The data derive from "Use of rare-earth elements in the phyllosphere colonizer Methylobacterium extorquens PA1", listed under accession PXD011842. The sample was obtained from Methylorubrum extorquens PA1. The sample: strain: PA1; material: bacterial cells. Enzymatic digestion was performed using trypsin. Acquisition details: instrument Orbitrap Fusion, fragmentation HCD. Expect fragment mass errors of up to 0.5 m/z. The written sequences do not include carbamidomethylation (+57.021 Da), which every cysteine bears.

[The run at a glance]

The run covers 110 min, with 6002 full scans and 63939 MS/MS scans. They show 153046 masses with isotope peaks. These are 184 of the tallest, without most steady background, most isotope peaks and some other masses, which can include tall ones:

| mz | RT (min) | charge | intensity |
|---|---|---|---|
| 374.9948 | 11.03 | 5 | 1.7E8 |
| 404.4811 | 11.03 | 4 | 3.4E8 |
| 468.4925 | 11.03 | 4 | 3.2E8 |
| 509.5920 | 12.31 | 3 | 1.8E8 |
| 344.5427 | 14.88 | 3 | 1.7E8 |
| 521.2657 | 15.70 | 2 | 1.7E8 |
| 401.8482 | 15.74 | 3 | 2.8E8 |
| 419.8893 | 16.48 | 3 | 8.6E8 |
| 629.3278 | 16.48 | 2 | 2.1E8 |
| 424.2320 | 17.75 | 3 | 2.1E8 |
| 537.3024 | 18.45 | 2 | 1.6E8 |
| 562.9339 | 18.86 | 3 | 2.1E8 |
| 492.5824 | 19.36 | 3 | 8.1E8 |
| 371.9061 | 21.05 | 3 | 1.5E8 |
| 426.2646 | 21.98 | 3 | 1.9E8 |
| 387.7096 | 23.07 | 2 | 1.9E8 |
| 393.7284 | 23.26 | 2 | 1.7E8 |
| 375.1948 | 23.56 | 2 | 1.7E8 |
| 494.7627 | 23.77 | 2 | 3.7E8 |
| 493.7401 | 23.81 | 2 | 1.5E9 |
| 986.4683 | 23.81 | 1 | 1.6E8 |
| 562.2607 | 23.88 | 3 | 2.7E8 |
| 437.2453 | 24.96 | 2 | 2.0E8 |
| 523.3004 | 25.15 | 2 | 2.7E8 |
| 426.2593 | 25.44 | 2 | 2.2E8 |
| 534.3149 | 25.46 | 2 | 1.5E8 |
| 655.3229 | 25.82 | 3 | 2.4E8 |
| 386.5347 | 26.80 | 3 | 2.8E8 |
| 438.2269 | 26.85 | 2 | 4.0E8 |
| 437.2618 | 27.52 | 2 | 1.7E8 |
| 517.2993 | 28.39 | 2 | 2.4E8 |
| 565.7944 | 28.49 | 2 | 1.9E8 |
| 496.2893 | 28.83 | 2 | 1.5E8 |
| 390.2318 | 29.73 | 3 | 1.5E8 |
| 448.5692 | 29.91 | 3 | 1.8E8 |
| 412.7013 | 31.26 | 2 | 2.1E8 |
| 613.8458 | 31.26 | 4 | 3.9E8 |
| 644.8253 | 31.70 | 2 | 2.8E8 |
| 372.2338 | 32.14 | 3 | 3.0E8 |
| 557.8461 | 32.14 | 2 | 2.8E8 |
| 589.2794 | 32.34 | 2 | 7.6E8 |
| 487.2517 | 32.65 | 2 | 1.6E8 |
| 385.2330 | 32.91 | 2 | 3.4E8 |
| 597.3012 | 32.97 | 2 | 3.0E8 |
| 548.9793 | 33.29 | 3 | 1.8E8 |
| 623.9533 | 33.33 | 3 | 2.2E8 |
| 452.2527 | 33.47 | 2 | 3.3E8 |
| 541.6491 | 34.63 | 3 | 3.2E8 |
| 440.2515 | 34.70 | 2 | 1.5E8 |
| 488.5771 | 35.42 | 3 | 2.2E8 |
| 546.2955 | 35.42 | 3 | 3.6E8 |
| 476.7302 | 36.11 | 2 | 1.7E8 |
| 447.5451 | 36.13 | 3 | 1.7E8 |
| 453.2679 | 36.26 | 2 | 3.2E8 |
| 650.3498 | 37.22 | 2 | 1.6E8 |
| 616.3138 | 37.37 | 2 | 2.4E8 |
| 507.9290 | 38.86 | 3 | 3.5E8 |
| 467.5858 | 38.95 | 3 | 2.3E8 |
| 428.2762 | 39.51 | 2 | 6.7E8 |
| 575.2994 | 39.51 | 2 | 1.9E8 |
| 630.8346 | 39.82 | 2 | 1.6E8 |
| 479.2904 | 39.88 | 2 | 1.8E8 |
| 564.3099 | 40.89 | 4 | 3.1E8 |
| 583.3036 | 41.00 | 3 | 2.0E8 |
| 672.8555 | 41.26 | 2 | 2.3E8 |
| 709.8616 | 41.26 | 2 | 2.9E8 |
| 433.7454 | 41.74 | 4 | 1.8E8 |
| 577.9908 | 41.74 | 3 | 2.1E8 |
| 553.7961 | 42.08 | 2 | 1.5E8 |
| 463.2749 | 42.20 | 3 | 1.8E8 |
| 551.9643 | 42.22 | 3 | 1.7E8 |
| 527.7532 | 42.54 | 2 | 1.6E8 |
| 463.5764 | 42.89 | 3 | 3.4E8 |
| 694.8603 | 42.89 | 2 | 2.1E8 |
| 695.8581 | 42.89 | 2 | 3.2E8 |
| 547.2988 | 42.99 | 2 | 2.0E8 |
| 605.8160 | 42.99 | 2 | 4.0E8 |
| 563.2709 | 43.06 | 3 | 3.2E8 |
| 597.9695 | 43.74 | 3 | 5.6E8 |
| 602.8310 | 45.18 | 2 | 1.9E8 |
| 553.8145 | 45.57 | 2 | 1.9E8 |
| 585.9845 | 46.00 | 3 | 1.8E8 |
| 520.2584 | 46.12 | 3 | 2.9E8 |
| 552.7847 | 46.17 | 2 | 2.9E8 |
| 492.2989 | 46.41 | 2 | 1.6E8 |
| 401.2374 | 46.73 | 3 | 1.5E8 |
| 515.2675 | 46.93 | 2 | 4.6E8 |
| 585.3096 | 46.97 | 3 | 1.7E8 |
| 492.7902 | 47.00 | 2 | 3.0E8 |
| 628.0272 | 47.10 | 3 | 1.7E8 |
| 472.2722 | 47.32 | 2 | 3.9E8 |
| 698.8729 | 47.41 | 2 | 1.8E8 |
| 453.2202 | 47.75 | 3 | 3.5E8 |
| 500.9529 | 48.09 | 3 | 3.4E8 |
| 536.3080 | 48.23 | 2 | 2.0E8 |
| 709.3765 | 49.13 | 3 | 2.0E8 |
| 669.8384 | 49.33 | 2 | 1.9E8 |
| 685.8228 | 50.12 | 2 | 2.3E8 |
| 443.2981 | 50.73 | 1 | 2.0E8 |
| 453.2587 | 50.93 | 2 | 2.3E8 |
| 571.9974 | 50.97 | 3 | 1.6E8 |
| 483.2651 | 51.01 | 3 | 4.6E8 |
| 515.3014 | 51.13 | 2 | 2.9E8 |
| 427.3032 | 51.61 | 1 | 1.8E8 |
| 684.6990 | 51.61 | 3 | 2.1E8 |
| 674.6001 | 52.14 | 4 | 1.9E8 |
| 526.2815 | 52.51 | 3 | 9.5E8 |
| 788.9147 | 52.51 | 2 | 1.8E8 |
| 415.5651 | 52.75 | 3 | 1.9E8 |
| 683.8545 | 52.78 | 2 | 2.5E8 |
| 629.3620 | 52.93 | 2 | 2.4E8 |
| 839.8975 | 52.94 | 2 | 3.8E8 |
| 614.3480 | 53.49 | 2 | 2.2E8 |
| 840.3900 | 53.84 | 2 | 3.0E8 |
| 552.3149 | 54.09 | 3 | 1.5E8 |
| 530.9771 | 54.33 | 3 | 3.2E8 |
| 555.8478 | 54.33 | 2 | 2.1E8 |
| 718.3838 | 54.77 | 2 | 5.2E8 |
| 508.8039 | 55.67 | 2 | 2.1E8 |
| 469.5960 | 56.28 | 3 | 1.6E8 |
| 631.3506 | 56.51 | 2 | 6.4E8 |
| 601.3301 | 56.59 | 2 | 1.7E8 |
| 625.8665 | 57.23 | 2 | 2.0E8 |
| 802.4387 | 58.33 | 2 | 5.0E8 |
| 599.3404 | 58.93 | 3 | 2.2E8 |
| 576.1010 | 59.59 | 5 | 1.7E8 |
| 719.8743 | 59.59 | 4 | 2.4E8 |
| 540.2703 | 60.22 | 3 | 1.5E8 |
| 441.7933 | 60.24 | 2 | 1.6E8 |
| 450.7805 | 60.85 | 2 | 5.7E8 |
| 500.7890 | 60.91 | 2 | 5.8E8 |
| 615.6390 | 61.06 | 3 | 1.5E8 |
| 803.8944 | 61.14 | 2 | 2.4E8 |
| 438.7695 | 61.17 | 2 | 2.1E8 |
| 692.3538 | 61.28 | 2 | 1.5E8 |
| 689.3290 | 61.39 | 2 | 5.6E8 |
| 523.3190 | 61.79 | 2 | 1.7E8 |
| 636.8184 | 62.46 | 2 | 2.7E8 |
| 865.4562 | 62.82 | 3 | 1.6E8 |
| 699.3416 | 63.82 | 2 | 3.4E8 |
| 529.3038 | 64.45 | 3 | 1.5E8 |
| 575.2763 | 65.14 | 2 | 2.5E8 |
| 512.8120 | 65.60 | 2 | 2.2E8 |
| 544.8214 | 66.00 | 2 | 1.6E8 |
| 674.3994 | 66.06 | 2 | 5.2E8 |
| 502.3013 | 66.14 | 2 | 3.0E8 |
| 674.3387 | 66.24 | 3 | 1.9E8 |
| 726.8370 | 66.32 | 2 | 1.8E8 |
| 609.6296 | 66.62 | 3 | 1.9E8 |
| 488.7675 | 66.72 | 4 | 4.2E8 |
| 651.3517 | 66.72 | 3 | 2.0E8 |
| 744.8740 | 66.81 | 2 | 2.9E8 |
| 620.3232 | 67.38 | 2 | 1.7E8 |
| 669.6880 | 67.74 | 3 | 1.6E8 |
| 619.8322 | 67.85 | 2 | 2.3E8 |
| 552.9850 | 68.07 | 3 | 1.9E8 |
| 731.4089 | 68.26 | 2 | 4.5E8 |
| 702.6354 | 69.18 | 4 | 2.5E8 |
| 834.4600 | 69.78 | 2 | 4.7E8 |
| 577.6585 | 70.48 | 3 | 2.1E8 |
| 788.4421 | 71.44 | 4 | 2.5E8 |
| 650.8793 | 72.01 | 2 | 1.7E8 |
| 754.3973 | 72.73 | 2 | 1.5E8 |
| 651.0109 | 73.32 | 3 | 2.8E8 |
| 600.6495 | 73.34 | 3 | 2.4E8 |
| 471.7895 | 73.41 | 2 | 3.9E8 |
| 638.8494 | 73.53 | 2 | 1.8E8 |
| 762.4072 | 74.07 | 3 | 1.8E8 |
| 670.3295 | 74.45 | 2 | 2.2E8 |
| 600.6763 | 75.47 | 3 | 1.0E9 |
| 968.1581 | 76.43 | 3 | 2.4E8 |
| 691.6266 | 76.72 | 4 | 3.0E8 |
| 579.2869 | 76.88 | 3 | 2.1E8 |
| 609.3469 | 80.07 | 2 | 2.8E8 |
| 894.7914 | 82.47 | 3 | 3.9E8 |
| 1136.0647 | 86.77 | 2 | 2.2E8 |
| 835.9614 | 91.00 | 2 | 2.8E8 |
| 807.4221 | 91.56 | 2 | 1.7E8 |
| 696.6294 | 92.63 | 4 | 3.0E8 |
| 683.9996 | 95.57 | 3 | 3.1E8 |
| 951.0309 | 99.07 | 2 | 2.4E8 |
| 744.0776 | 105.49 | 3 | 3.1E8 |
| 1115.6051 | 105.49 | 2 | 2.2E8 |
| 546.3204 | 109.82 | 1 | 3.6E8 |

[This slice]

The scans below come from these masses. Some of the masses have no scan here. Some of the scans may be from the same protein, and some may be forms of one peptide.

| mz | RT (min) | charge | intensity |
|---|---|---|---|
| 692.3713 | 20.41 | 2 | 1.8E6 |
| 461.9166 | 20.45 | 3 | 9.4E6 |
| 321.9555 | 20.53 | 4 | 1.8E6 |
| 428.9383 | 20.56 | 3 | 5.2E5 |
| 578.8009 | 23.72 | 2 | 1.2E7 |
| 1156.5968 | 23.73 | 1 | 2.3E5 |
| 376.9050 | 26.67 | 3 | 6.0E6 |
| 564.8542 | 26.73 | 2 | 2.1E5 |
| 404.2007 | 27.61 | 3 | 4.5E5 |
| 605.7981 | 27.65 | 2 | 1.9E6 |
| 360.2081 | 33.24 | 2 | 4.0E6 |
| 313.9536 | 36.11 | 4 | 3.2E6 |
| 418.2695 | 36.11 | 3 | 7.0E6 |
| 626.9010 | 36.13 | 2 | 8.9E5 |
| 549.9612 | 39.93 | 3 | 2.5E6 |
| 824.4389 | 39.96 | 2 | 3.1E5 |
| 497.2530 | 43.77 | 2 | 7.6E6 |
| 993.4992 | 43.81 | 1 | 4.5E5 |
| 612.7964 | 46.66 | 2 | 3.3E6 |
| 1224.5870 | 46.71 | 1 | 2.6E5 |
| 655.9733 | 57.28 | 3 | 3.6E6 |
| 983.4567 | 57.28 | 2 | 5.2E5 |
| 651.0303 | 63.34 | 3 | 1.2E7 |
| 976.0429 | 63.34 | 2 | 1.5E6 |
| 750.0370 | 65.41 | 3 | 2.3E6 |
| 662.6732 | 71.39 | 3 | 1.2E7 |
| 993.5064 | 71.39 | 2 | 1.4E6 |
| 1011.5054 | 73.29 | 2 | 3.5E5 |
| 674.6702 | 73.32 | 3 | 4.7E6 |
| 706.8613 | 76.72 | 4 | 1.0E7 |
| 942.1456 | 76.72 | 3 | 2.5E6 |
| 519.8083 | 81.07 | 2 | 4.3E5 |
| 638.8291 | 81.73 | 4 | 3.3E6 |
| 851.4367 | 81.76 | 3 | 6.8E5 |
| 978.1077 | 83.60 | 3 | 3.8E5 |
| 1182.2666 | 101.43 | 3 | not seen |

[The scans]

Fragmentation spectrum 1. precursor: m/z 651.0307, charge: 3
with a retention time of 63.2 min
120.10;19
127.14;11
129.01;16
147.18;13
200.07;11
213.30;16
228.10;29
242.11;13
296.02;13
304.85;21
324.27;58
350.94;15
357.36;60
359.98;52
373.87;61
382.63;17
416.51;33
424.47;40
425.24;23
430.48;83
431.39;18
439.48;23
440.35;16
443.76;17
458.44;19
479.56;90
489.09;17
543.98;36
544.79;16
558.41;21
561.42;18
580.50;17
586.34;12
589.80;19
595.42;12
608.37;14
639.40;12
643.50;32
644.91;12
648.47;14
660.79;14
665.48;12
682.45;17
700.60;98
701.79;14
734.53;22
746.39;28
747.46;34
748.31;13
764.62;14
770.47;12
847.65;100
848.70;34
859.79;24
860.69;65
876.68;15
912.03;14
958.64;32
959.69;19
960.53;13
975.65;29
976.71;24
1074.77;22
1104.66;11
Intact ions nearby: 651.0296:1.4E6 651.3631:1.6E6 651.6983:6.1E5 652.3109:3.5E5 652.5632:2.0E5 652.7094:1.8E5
Best match: QAGTLHGVIVQFGGQTPLK [firm]
Fragment assignments: 120.10: immonium F, 147.18: y1, 304.85: b6++, 350.94: y7++, 357.36: y3, 424.47: y8++, 430.48: b9-H2O++, 439.48: b9++, 458.44: y4, 489.09: b10++, 543.98: b11-H2O++, 580.50: a6, 608.37: b6, 643.50: y6, 648.47: b7-NH3, 665.48: b7, 700.60: y7, 701.79: y7 13C, 747.46: b15++, 764.62: b8, 847.65: y8, 848.70: y8 13C, 876.68: y17++, 912.03: y18++, 958.64: b10-H2O or y9-NH3, 975.65: y9, 1074.77: y10, 1104.66: b11

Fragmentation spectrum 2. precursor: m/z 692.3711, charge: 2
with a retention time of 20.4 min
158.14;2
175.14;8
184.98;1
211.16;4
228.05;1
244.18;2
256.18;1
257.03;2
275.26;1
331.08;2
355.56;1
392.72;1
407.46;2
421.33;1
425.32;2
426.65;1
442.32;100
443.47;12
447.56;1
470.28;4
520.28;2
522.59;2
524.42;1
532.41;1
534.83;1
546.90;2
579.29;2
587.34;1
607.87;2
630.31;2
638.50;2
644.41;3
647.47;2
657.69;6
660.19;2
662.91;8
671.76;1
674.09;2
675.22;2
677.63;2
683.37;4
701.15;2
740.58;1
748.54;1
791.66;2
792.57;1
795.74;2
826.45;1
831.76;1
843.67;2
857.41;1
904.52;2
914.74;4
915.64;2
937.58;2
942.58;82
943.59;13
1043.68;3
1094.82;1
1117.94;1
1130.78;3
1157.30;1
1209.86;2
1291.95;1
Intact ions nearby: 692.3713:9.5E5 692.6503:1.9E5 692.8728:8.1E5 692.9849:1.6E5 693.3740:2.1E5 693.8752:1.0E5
Best match: ARIEAAQSDPAVR [firm]
Fragment assignments: 158.14: y1-NH3, 175.14: y1, 211.16: b2-NH3, 442.32: y4, 443.47: y4 13C, 470.28: b4, 644.41: y6, 683.37: precursor-H2O++, 942.58: b9, 943.59: b9 13C, 1043.68: y10

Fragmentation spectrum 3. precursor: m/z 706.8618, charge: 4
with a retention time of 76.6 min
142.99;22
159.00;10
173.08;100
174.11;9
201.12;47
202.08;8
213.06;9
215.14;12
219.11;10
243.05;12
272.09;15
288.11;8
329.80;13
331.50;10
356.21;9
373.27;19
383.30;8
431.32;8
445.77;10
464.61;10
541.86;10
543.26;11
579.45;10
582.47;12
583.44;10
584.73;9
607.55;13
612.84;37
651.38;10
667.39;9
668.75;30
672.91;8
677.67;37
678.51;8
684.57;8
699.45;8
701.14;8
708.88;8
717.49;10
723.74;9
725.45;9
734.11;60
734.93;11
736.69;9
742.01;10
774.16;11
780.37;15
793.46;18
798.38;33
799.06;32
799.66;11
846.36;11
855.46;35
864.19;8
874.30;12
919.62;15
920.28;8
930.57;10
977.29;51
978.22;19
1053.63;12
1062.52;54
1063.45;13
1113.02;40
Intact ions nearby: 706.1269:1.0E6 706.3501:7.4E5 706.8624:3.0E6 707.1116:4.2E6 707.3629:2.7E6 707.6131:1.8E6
Best match: SLETGLTGLDEIEIEGLGKGDDHNAIK [firm]
Fragment assignments: 173.08: a2, 201.12: b2, 431.32: b4, 582.47: y5, 612.84: y12++, 677.67: y13++, 684.57: b7-H2O, 734.11: y14++, 798.38: y15++, 919.62: y17++, 977.29: y18++, 1062.52: y20++, 1113.02: y21++ or b22-H2O++

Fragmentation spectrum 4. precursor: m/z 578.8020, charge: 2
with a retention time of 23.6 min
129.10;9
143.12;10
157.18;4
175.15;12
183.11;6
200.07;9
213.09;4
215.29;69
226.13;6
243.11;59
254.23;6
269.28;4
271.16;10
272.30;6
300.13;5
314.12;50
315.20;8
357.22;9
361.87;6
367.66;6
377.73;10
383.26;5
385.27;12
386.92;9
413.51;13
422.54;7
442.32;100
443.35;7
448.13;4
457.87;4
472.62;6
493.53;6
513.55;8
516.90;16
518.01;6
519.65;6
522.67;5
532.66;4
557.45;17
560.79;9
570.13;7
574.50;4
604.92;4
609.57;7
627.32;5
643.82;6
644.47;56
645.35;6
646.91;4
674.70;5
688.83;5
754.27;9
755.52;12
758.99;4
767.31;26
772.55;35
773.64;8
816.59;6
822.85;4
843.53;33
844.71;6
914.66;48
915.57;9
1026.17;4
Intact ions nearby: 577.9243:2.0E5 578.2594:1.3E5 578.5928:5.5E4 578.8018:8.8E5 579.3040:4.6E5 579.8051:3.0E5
Compared with scan 2, the neutral mass is about 227.14 Da lighter. Shared peaks include scan 2's y1, y4 and y6. Moved by the same mass: that scan's b4 to 243.11 (b2 here).
Best match: IEAAQSDPAVR [firm]
Fragment assignments: 157.18: y1-H2O, 175.15: y1, 215.29: a2, 243.11: b2, 314.12: b3, 357.22: a4, 377.73: y7-H2O++, 385.27: b4, 386.92: y7++, 413.51: y8-H2O++, 422.54: y8++, 442.32: y4, 443.35: y4 13C, 457.87: y9++, 513.55: b5 or y10-H2O++, 557.45: y5, 627.32: y6-NH3, 644.47: y6, 645.35: y6 13C, 755.52: y7-NH3, 772.55: y7, 773.64: y7 13C, 843.53: y8, 844.71: y8 13C, 914.66: y9, 915.57: y9 13C

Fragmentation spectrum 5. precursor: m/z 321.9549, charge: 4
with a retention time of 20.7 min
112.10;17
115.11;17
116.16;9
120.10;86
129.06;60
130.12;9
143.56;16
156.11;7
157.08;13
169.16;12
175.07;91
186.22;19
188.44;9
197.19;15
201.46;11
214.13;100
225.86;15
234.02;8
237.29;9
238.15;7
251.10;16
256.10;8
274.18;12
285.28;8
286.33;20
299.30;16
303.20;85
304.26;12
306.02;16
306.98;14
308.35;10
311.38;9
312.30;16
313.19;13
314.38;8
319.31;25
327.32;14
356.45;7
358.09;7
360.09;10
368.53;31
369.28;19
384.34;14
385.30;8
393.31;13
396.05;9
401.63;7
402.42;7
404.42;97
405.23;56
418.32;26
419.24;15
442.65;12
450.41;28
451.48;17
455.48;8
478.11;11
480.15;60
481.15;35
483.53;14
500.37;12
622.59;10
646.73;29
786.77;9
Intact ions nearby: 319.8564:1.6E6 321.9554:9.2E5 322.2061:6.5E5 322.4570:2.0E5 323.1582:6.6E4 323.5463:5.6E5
Best match: RGLGVRPVFKR [firm]
Fragment assignments: 120.10: immonium F, 129.06: a1, 157.08: y1-H2O, 175.07: y1, 186.22: a2, 214.13: b2, 299.30: a3, 303.20: y2, 311.38: b6-H2O++, 358.09: y9+++, 368.53: b7++, 384.34: b4, 401.63: y6++, 418.32: b8++, 450.41: y3, 480.15: y8++

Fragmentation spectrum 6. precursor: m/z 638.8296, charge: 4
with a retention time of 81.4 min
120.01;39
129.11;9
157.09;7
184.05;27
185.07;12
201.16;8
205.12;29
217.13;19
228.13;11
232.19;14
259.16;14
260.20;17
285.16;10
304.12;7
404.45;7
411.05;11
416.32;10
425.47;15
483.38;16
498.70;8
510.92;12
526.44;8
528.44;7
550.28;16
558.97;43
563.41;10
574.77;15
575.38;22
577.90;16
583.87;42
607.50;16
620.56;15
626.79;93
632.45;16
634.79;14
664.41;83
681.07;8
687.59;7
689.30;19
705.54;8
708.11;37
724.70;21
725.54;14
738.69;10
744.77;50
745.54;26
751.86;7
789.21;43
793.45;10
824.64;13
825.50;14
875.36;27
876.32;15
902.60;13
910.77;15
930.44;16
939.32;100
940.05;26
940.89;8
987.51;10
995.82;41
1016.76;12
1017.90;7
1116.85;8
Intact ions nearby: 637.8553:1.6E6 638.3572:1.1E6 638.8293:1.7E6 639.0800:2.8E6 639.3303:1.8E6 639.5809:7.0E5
Best match: FGVQMIGATAEAIDKAEDRNLFR [firm]
Fragment assignments: 120.01: immonium F, 157.09: y1-H2O, 205.12: b2, 304.12: b3, 483.38: y12+++, 510.92: y8++, 526.44: y13+++, 550.28: y14+++, 563.41: b5, 574.77: y9++, 583.87: y15+++, 607.50: y16+++, 626.79: y17+++, 632.45: y10++, 664.41: y18+++, 687.59: y5-H2O, 689.30: y11++, 705.54: y5, 708.11: y19+++, 724.70: y12++, 789.21: y13++, 793.45: b16-H2O++ or b22+++, 824.64: y14++, 875.36: y15++, 910.77: y16++, 939.32: y17++, 995.82: y18++

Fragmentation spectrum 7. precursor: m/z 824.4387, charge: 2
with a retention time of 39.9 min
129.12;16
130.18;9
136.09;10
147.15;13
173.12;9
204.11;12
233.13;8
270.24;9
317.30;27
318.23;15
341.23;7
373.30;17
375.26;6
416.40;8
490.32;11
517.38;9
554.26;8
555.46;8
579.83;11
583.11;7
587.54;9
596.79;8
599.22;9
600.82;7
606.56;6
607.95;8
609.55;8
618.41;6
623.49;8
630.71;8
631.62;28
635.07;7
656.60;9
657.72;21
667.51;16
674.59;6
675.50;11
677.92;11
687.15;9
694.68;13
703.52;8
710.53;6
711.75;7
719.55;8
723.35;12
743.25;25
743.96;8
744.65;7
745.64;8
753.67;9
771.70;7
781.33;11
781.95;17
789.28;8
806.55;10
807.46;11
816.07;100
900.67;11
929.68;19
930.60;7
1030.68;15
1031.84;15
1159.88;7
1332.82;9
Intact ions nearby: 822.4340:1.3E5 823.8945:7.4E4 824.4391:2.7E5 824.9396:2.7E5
Best match: YPNDKTGQINTVLGK [firm]
Fragment assignments: 129.12: y1-H2O, 147.15: y1, 204.11: y2, 233.13: a2, 317.30: y3, 375.26: b3, 416.40: y4, 490.32: b4, 517.38: y5, 579.83: y11++, 618.41: b5, 694.68: y13++, 719.55: b6, 744.65: y7, 929.68: y9, 930.60: y9 13C, 1030.68: y10

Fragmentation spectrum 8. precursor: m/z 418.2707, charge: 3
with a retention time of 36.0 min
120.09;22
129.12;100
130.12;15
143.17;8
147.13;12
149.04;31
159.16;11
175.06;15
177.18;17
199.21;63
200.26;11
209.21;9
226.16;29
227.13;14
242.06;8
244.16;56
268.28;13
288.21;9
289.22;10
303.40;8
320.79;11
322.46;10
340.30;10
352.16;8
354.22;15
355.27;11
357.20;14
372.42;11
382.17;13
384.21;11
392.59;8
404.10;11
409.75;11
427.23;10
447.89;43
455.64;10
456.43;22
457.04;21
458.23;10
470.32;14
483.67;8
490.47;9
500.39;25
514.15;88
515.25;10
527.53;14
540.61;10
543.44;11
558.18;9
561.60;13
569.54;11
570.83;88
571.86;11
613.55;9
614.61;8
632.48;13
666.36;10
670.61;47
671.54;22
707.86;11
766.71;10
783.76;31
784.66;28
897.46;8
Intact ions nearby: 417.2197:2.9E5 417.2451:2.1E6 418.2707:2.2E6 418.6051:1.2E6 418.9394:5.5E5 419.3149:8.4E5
Best match: LLDKLGLKQPK [firm]
Fragment assignments: 129.12: y1-H2O, 147.13: y1, 199.21: a2, 209.21: b2-H2O, 226.16: y2-H2O, 244.16: y2, 320.79: b6++, 354.22: y3-H2O, 372.42: y3, 392.59: y7++, 456.43: y8++, 470.32: b4, 500.39: y4, 514.15: y9++, 570.83: y10++, 613.55: y5, 670.61: y6, 671.54: y6 13C, 783.76: y7

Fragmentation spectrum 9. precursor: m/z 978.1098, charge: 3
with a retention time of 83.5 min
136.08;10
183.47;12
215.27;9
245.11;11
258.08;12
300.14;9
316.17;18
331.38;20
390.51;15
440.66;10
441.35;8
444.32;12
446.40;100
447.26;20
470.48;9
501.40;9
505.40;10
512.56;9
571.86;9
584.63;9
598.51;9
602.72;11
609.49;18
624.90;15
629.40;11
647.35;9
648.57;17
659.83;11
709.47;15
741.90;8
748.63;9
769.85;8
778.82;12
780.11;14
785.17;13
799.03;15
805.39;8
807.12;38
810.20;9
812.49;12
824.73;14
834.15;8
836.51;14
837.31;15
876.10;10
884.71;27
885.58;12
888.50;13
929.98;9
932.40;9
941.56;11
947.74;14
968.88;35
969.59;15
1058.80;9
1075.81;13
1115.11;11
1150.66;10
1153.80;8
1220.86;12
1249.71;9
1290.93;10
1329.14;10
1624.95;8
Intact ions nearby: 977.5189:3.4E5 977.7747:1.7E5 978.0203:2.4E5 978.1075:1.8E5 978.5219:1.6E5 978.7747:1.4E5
Best match: APTAYMYSTYVAPFAGQTSDEAYPSDK at M+1 [speculative]
Fragment assignments: 136.08: immonium Y, 245.11: y2-NH3, 446.40: y4, 447.26: y4 13C, 609.49: y5, 807.12: y15++

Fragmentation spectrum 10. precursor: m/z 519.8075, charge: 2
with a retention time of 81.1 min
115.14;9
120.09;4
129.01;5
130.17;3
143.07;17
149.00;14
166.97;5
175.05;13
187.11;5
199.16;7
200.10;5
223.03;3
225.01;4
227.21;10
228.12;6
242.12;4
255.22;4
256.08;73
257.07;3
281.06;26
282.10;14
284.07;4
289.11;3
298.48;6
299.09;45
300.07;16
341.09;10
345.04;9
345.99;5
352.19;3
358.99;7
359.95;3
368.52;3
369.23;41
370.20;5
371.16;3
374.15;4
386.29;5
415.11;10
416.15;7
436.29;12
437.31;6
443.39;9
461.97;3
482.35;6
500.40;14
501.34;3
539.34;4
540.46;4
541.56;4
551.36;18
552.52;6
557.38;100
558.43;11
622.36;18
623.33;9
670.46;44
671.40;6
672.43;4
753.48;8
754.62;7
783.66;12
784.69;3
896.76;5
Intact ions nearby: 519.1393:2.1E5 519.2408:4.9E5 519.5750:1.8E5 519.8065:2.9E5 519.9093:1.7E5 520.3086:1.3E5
Best match: [Carbamyl]-VIILGGGPNR [good]
Fragment assignments: 115.14: a1, 143.07: b1, 175.05: y1, 256.08: b2, 289.11: y2, 369.23: b3, 370.20: b3 13C, 386.29: y3, 443.39: y4, 500.40: y5, 501.34: y5 13C, 557.38: y6, 558.43: y6 13C, 670.46: y7, 671.40: y7 13C, 783.66: y8, 784.69: y8 13C, 896.76: y9

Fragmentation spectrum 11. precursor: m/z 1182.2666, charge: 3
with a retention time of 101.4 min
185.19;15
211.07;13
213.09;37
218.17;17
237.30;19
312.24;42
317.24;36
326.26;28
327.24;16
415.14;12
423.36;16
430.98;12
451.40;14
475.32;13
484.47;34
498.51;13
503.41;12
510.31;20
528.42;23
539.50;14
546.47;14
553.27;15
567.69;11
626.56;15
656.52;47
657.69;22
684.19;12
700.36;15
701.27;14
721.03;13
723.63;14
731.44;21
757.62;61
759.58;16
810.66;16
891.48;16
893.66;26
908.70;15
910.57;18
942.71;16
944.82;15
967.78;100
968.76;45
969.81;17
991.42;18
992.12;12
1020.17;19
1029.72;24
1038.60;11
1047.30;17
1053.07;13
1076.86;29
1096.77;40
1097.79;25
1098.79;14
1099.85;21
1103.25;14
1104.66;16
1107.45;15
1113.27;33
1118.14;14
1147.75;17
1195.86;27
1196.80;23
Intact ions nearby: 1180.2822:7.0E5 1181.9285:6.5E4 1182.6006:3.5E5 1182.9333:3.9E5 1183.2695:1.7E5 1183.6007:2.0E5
Best match: IVLVNSNPATIMTDPDM[Oxidation]ADATYVEPITPEIVAK [fair]; else IVLVNSNPATIM[Oxidation]TDPDMADATYVEPITPEIVAK [speculative]
Localization is not certain.
Fragment assignments for the first candidate: 185.19: a2, 213.09: b2, 218.17: y2, 317.24: y3, 326.26: b3, 484.47: y9++, 539.50: b5, 626.56: b6, 656.52: y6, 657.69: y6 13C, 757.62: y7, 908.70: b9, 967.78: y9, 968.76: y9 13C, 1038.60: y19++, 1096.77: y10, 1097.79: y10 13C, 1104.66: b11-H2O, 1195.86: y11, 1196.80: y11 13C

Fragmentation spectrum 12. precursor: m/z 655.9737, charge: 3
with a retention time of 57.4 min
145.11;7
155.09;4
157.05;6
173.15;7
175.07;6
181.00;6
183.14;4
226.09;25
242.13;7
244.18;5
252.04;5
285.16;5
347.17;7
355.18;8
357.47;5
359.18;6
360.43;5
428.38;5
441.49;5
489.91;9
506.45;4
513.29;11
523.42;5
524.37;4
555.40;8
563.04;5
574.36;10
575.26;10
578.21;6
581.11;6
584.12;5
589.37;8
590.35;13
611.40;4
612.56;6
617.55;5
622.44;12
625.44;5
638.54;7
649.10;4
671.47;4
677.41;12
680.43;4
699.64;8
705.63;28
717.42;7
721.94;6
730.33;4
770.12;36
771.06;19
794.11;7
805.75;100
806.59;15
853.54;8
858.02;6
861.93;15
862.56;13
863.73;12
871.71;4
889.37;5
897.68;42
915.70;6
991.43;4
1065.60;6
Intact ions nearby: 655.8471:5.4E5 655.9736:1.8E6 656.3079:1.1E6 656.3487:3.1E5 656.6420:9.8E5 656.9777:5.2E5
Best match: ATALAEFDRQWSGGEGDR [firm]
Fragment assignments: 145.11: a2, 173.15: b2, 175.07: y1, 226.09: b3-H2O, 244.18: b3, 347.17: y3, 357.47: b4, 428.38: b5, 574.36: y10++, 590.35: y6, 677.41: y7, 705.63: y12++, 717.42: b13++, 770.12: y13++, 805.75: y14++, 861.93: y15++, 897.68: y16++, 991.43: y9

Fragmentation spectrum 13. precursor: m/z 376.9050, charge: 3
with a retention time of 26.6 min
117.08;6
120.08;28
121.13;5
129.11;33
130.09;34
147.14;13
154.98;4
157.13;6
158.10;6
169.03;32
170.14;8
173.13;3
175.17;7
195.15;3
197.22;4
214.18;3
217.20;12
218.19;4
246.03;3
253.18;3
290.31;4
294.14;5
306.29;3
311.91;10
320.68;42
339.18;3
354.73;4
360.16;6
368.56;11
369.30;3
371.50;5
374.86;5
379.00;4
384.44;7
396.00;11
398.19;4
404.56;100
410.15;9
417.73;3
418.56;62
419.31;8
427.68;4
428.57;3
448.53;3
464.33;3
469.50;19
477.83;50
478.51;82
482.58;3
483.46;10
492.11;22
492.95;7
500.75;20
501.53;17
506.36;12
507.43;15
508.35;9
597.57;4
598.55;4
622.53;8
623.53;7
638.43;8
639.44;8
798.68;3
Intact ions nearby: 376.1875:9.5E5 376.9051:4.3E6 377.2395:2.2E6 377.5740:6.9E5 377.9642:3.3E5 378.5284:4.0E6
Compared with scan 5, this peptide measures about 156.10 Da lighter. Recurring here: that scan's b2, b7++ and b8++. Moved by the same mass: that scan's y2 to 147.14 (y1 here), y3 to 294.14 (y2 here).
Best match: RGLGVRPVFK [firm]
Fragment assignments: 120.08: immonium F, 129.11: a1 or y1-H2O, 130.09: y1-NH3, 147.14: y1, 214.18: b2, 294.14: y2, 320.68: b6++, 368.56: b7++, 418.56: b8++, 483.46: b5 or b9-NH3++, 492.11: b9++, 639.44: b6

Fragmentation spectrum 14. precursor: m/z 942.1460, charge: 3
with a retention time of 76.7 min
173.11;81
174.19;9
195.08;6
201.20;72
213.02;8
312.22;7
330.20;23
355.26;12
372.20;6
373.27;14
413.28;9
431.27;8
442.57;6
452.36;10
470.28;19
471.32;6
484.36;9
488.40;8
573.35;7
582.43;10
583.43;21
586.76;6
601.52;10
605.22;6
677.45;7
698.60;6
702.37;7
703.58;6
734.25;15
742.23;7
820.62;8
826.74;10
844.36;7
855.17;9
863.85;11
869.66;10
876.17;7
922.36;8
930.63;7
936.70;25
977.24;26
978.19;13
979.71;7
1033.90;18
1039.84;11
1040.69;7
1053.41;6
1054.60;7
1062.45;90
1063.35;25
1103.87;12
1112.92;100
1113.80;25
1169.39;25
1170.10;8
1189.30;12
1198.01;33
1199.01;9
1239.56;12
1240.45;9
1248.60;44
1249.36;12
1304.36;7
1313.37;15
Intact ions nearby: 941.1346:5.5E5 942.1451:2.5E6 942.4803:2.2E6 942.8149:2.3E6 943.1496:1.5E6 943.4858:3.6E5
Same neutral mass as scan 3, at another charge and at about the same time. Shared peaks include that scan's b2, b4, y5, y13++, y14++, y18++ and y20++.
Best match: SLETGLTGLDEIEIEGLGKGDDHNAIK [firm]
Fragment assignments: 173.11: a2, 201.20: b2, 312.22: b3-H2O, 330.20: b3, 413.28: b4-H2O, 431.27: b4, 470.28: b5-H2O, 471.32: b5-H2O 13C, 488.40: b5, 573.35: a6, 582.43: y5, 583.43: b6-H2O, 601.52: b6, 677.45: y13++, 702.37: b7, 734.25: y14++, 820.62: b16-H2O++, 855.17: y16++, 977.24: y18++, 1033.90: y19++, 1054.60: y10, 1062.45: y20++, 1112.92: y21++, 1169.39: y22++, 1198.01: y23++, 1248.60: y24++

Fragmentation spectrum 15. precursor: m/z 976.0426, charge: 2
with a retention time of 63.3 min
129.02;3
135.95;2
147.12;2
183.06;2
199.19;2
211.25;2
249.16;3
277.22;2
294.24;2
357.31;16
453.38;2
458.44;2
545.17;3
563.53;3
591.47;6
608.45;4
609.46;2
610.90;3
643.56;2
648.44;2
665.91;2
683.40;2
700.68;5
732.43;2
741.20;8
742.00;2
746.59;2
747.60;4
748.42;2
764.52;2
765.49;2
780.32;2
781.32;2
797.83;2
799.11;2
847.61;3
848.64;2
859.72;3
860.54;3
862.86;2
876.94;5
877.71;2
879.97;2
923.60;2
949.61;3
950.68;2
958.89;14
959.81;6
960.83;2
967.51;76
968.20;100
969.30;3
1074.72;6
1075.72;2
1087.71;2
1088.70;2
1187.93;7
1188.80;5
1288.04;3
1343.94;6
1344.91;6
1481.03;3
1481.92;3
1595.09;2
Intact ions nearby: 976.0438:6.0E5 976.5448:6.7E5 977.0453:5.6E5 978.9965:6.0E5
Same neutral mass as scan 1, at another charge and at about the same time. Shared peaks include scan 1's b8, y1, y3, y4, y6, y7, y8 and y10.
Best match: QAGTLHGVIVQFGGQTPLK [firm]
Fragment assignments: 147.12: y1, 357.31: y3, 453.38: b5-H2O, 458.44: y4, 591.47: b6-NH3, 608.45: b6, 609.46: b6 13C, 643.56: y6, 648.44: b7-NH3, 700.68: y7, 741.20: y14++, 747.60: b8-NH3, 748.42: b8-NH3 13C, 764.52: b8, 847.61: y8, 848.64: y8 13C, 859.72: b9-H2O, 860.54: b9-NH3, 967.51: precursor-H2O++, 1074.72: y10, 1075.72: y10 13C, 1087.71: b11-NH3, 1187.93: y11, 1188.80: y11 13C, 1343.94: y13, 1344.91: y13 13C, 1481.03: y14, 1481.92: y14 13C

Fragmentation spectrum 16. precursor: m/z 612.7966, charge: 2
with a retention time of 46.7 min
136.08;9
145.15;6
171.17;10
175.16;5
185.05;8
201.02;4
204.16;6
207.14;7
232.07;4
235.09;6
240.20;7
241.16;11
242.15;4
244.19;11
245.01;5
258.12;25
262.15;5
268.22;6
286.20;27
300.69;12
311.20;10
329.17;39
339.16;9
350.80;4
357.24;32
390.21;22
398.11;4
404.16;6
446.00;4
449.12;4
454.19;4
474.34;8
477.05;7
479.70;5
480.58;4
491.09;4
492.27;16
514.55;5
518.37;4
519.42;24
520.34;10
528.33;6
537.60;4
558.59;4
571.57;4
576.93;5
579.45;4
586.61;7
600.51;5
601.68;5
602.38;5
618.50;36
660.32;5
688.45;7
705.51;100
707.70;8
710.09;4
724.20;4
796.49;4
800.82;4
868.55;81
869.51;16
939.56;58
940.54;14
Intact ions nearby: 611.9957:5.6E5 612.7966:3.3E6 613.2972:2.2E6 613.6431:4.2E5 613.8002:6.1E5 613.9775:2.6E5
Best match: N[Deamidated]GIAYSVEQSR [firm]
Fragment assignments: 136.08: immonium Y, 145.15: a2, 175.16: y1, 244.19: y2-H2O, 258.12: a3, 262.15: y2, 268.22: b3-H2O, 286.20: b3, 339.16: b4-H2O, 357.24: b4, 390.21: y3, 519.42: y4, 520.34: b5, 618.50: y5, 705.51: y6, 868.55: y7, 869.51: y7 13C, 939.56: y8, 940.54: y8 13C

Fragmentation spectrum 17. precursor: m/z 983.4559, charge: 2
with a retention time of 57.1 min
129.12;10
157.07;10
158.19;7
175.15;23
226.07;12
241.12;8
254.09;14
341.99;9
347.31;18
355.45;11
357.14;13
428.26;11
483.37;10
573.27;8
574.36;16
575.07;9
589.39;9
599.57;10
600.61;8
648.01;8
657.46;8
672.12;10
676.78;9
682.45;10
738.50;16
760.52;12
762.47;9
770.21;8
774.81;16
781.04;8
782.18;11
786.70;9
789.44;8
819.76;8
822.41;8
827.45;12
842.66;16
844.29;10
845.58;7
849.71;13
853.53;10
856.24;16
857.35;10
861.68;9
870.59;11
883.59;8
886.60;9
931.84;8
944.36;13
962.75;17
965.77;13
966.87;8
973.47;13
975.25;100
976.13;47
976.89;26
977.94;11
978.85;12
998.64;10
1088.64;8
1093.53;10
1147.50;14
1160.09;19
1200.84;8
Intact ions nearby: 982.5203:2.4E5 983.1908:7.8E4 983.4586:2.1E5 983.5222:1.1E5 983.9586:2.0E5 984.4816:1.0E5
Same neutral mass as scan 12, at another charge and at about the same time. The peaks in common include that scan's b4, b5, y1, y3 and y10++.
Best match: ATALAEFDRQWSGGEGDR [good]
Fragment assignments: 157.07: y1-H2O, 175.15: y1, 226.07: b3-H2O, 347.31: y3, 357.14: b4, 428.26: b5, 573.27: y6-NH3, 574.36: y10++, 973.47: y9-H2O, 1147.50: y10

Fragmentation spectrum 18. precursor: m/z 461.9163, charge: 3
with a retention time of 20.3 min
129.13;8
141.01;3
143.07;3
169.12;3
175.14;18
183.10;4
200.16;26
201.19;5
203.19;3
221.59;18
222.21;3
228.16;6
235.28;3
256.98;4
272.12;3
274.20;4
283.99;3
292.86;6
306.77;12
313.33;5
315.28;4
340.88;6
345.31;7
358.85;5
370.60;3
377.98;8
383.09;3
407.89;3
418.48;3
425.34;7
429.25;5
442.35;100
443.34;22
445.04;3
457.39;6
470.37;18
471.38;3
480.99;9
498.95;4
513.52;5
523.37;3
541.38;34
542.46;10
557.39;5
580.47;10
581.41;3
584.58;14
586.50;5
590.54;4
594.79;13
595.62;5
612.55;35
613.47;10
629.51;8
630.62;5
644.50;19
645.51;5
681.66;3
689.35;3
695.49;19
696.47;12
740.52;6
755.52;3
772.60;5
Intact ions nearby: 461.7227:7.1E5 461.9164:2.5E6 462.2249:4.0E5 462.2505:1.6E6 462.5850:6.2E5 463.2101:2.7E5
Same neutral mass as scan 2, in a different charge state and at about the same time. Shared peaks include scan 2's b4, y1, y4 and y6.
Best match: ARIEAAQSDPAVR [firm]
Fragment assignments: 175.14: y1, 200.16: a2, 228.16: b2, 274.20: y2, 306.77: b6++, 313.33: a3, 345.31: y3, 425.34: y4-NH3, 442.35: y4, 443.34: y4 13C, 470.37: b4, 471.38: b4 13C, 523.37: b5-H2O, 541.38: b5, 542.46: b5 13C, 557.39: y5, 612.55: b6, 613.47: b6 13C, 644.50: y6, 645.51: y6 13C, 740.52: b7

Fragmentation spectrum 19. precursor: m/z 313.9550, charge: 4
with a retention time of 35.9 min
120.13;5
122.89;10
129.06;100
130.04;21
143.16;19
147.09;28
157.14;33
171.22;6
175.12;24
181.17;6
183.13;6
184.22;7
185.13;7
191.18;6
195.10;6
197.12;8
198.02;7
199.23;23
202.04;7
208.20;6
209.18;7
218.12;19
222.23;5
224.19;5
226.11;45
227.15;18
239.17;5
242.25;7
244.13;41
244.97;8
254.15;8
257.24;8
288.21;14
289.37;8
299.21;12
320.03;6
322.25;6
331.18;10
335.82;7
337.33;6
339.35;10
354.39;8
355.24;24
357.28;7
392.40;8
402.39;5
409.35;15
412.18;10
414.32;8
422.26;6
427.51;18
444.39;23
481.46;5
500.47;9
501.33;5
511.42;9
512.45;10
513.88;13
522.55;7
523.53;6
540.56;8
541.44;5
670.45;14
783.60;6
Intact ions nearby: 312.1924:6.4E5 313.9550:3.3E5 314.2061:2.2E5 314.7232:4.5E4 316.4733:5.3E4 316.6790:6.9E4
Same neutral mass as scan 8, at another charge and at about the same time. Recurring here: that scan's y1, y2, y6, y7, y7++ and y9++.
Best match: LLDKLGLKQPK [firm]
Fragment assignments: 129.06: y1-H2O, 147.09: y1, 199.23: a2, 209.18: b2-H2O, 226.11: y2-H2O, 244.13: y2, 335.82: y6++, 392.40: y7++, 513.88: y9++, 670.45: y6, 783.60: y7

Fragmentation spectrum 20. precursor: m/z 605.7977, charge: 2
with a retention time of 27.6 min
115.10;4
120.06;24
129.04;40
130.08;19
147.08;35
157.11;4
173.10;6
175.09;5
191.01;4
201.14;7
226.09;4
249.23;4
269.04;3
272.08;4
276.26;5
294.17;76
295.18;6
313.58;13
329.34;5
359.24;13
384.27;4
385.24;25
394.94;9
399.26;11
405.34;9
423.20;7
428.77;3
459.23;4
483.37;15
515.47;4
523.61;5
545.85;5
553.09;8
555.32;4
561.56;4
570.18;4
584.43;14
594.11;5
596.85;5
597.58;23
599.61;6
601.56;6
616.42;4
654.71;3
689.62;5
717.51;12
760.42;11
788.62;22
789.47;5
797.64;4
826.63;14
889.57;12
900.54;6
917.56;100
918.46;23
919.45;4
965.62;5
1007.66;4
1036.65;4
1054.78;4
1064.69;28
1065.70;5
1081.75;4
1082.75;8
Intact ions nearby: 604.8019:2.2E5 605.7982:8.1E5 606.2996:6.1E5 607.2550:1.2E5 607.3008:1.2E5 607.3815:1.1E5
Best match: RIDTCAAEFK [firm]
Fragment assignments: 120.06: immonium F, 129.04: a1 or y1-H2O, 147.08: y1, 276.26: y2-H2O, 294.17: y2, 359.24: b6++, 385.24: b3, 394.94: b7++, 423.20: y3, 717.51: b6, 760.42: a7, 788.62: b7, 789.47: b7 13C, 826.63: y7, 889.57: a8, 900.54: b8-NH3, 917.56: b8, 918.46: b8 13C, 1054.78: y9, 1064.69: b9, 1065.70: b9 13C

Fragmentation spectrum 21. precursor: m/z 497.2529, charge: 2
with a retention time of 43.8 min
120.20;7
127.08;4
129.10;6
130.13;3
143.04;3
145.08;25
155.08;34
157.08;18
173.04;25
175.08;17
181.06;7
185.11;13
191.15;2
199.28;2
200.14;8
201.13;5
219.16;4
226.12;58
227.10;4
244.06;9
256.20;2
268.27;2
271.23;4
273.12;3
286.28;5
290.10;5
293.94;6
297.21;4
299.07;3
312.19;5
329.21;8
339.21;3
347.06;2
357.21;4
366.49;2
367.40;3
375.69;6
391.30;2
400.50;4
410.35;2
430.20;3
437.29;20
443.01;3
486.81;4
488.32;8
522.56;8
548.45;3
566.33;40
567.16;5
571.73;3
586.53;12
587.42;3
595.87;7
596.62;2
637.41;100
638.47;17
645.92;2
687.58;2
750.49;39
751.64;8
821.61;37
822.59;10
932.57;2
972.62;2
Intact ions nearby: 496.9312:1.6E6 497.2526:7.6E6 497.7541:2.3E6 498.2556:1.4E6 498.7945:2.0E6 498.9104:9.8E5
Against scan 12, the neutral mass is about 972.41 Da lighter. Shared peaks include scan 12's b2, b3, b4 and y1.
Best match: ATALAEFDR [firm]
Fragment assignments: 120.20: immonium F, 145.08: a2, 155.08: b2-H2O, 157.08: y1-H2O, 173.04: b2, 175.08: y1, 226.12: b3-H2O, 244.06: b3, 273.12: y2-NH3, 290.10: y2, 339.21: b4-H2O, 357.21: b4, 410.35: b5-H2O, 437.29: y3, 548.45: y4-H2O, 566.33: y4, 567.16: y4 13C, 637.41: y5, 638.47: y5 13C, 750.49: y6, 751.64: y6 13C, 821.61: y7, 822.59: y7 13C

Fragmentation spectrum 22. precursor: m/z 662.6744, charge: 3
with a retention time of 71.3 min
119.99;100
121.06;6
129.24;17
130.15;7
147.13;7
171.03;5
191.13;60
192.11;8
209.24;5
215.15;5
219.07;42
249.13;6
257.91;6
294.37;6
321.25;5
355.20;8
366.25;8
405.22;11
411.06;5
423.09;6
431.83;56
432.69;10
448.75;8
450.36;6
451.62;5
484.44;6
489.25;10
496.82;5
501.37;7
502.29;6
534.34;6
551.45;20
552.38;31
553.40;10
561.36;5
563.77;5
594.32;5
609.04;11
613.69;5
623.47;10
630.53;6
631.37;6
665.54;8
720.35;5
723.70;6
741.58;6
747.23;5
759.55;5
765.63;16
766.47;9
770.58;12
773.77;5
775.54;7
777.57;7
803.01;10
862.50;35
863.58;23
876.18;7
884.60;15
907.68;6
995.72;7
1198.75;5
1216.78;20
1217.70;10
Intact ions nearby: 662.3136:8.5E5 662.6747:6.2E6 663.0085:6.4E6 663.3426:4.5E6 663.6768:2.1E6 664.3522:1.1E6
Best match: FAFEKFPGAEPTLTTAMK [firm]
Fragment assignments: 119.99: immonium F, 129.24: y1-H2O, 147.13: y1, 191.13: a2, 219.07: b2, 366.25: b3, 431.83: y8++, 450.36: y4, 489.25: b9-H2O++, 534.34: y5-NH3, 551.45: y5, 609.04: y12++, 623.47: b5, 765.63: y7, 766.47: y7 13C, 770.58: b6, 862.50: y8, 863.58: y8 13C, 884.60: y16++, 995.72: b9, 1198.75: y12-H2O, 1216.78: y12, 1217.70: y12 13C

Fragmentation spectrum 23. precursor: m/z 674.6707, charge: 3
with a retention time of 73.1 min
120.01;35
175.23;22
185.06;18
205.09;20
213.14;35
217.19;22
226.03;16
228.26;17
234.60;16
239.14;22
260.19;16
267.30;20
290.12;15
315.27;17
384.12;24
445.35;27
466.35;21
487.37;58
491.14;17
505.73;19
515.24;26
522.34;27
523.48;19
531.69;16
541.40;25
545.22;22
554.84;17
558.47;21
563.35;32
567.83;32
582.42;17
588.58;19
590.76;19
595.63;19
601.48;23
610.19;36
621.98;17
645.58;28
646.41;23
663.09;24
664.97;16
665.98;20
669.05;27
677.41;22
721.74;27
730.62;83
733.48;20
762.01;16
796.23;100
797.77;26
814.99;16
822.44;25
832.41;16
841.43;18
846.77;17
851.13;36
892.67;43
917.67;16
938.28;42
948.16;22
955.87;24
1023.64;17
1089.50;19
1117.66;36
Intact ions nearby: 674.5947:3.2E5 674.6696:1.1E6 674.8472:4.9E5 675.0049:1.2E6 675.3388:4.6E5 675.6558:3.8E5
Against scan 6, the neutral mass is about 530.30 Da lighter. Shared peaks include scan 6's b2 and b5. Moved by the same mass, divided by the ion's charge: scan 6's y5 to 175.23 (y1 here), y15++ to 610.19 (y11++ here), y18++ to 730.62 (y14++ here), y18+++ to 487.37 (y14+++ here).
Best match: FGVQMIGATAEAIDKAEDR [firm]
Fragment assignments: 120.01: immonium F, 175.23: y1, 205.09: b2, 290.12: y2, 487.37: y14+++, 545.22: b5-H2O, 563.35: b5, 610.19: y11++, 645.58: y12++ or b13++, 669.05: precursor-H2O+++, 730.62: y14++, 733.48: y6 or b7, 796.23: y15++, 851.13: y16-H2O++, 938.28: y18++, 1117.66: y10

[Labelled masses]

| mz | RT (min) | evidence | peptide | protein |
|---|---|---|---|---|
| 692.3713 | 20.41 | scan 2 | ARIEAAQSDPAVR | carB |
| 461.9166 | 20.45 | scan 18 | ARIEAAQSDPAVR | carB |
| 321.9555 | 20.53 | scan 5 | RGLGVRPVFKR | carB |
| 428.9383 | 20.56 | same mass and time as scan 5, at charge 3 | RGLGVRPVFKR | carB |
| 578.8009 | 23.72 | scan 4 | IEAAQSDPAVR | carB |
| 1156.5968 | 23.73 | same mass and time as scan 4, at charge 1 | IEAAQSDPAVR | carB |
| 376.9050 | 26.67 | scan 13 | RGLGVRPVFK | carB |
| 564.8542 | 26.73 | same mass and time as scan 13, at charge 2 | RGLGVRPVFK | carB |
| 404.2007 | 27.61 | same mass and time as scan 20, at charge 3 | RIDTCAAEFK | carB |
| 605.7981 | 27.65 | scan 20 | RIDTCAAEFK | carB |
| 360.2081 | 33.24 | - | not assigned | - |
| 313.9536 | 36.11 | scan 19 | LLDKLGLKQPK | carB |
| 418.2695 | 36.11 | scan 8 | LLDKLGLKQPK | carB |
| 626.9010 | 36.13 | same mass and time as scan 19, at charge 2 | LLDKLGLKQPK | carB |
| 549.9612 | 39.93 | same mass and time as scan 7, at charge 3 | YPNDKTGQINTVLGK | carB |
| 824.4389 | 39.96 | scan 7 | YPNDKTGQINTVLGK | carB |
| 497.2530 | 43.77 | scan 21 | ATALAEFDR | carB |
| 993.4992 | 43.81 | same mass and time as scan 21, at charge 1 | ATALAEFDR | carB |
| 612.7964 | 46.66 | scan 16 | N[Deamidated]GIAYSVEQSR | carB |
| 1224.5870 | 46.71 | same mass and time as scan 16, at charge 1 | N[Deamidated]GIAYSVEQSR | carB |
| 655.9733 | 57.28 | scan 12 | ATALAEFDRQWSGGEGDR | carB |
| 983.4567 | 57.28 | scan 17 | ATALAEFDRQWSGGEGDR | carB |
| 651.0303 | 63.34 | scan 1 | QAGTLHGVIVQFGGQTPLK | carB |
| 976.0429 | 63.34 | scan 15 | QAGTLHGVIVQFGGQTPLK | carB |
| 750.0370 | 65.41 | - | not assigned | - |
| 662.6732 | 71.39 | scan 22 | FAFEKFPGAEPTLTTAMK | carB |
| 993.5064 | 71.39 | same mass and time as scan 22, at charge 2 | FAFEKFPGAEPTLTTAMK | carB |
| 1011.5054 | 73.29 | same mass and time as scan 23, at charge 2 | FGVQMIGATAEAIDKAEDR | carB |
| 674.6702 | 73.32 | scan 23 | FGVQMIGATAEAIDKAEDR | carB |
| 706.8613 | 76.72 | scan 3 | SLETGLTGLDEIEIEGLGKGDDHNAIK | carB |
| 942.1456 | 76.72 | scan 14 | SLETGLTGLDEIEIEGLGKGDDHNAIK | carB |
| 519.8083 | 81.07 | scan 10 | [Carbamyl]-VIILGGGPNR | carB |
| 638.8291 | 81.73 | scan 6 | FGVQMIGATAEAIDKAEDRNLFR | carB |
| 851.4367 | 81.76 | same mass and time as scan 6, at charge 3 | FGVQMIGATAEAIDKAEDRNLFR | carB |
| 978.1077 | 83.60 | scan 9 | APTAYMYSTYVAPFAGQTSDEAYPSDK at M+1 (only a guess) | carB, if the peptide is right |
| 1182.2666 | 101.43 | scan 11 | IVLVNSNPATIMTDPDM[Oxidation]ADATYVEPITPEIVAK (site uncertain) | carB |

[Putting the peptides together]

- Scans 1, 2, 3, 4, 5, 6, 7, 8, 10, 11, 12, 13, 14, 15, 16, 17, 18, 19, 20, 21, 22 and 23: 17 peptides of Carbamoyl phosphate synthase large chain (carB, A0AAX3WIG1, Methylorubrum extorquens). These scans cover residues 44-76, 111-133, 167-197, 416-433, 455-481, 573-592, 622-631, 695-713, 745-766 and 818-832 of its 1157 residues. Scan 9 may belong here too.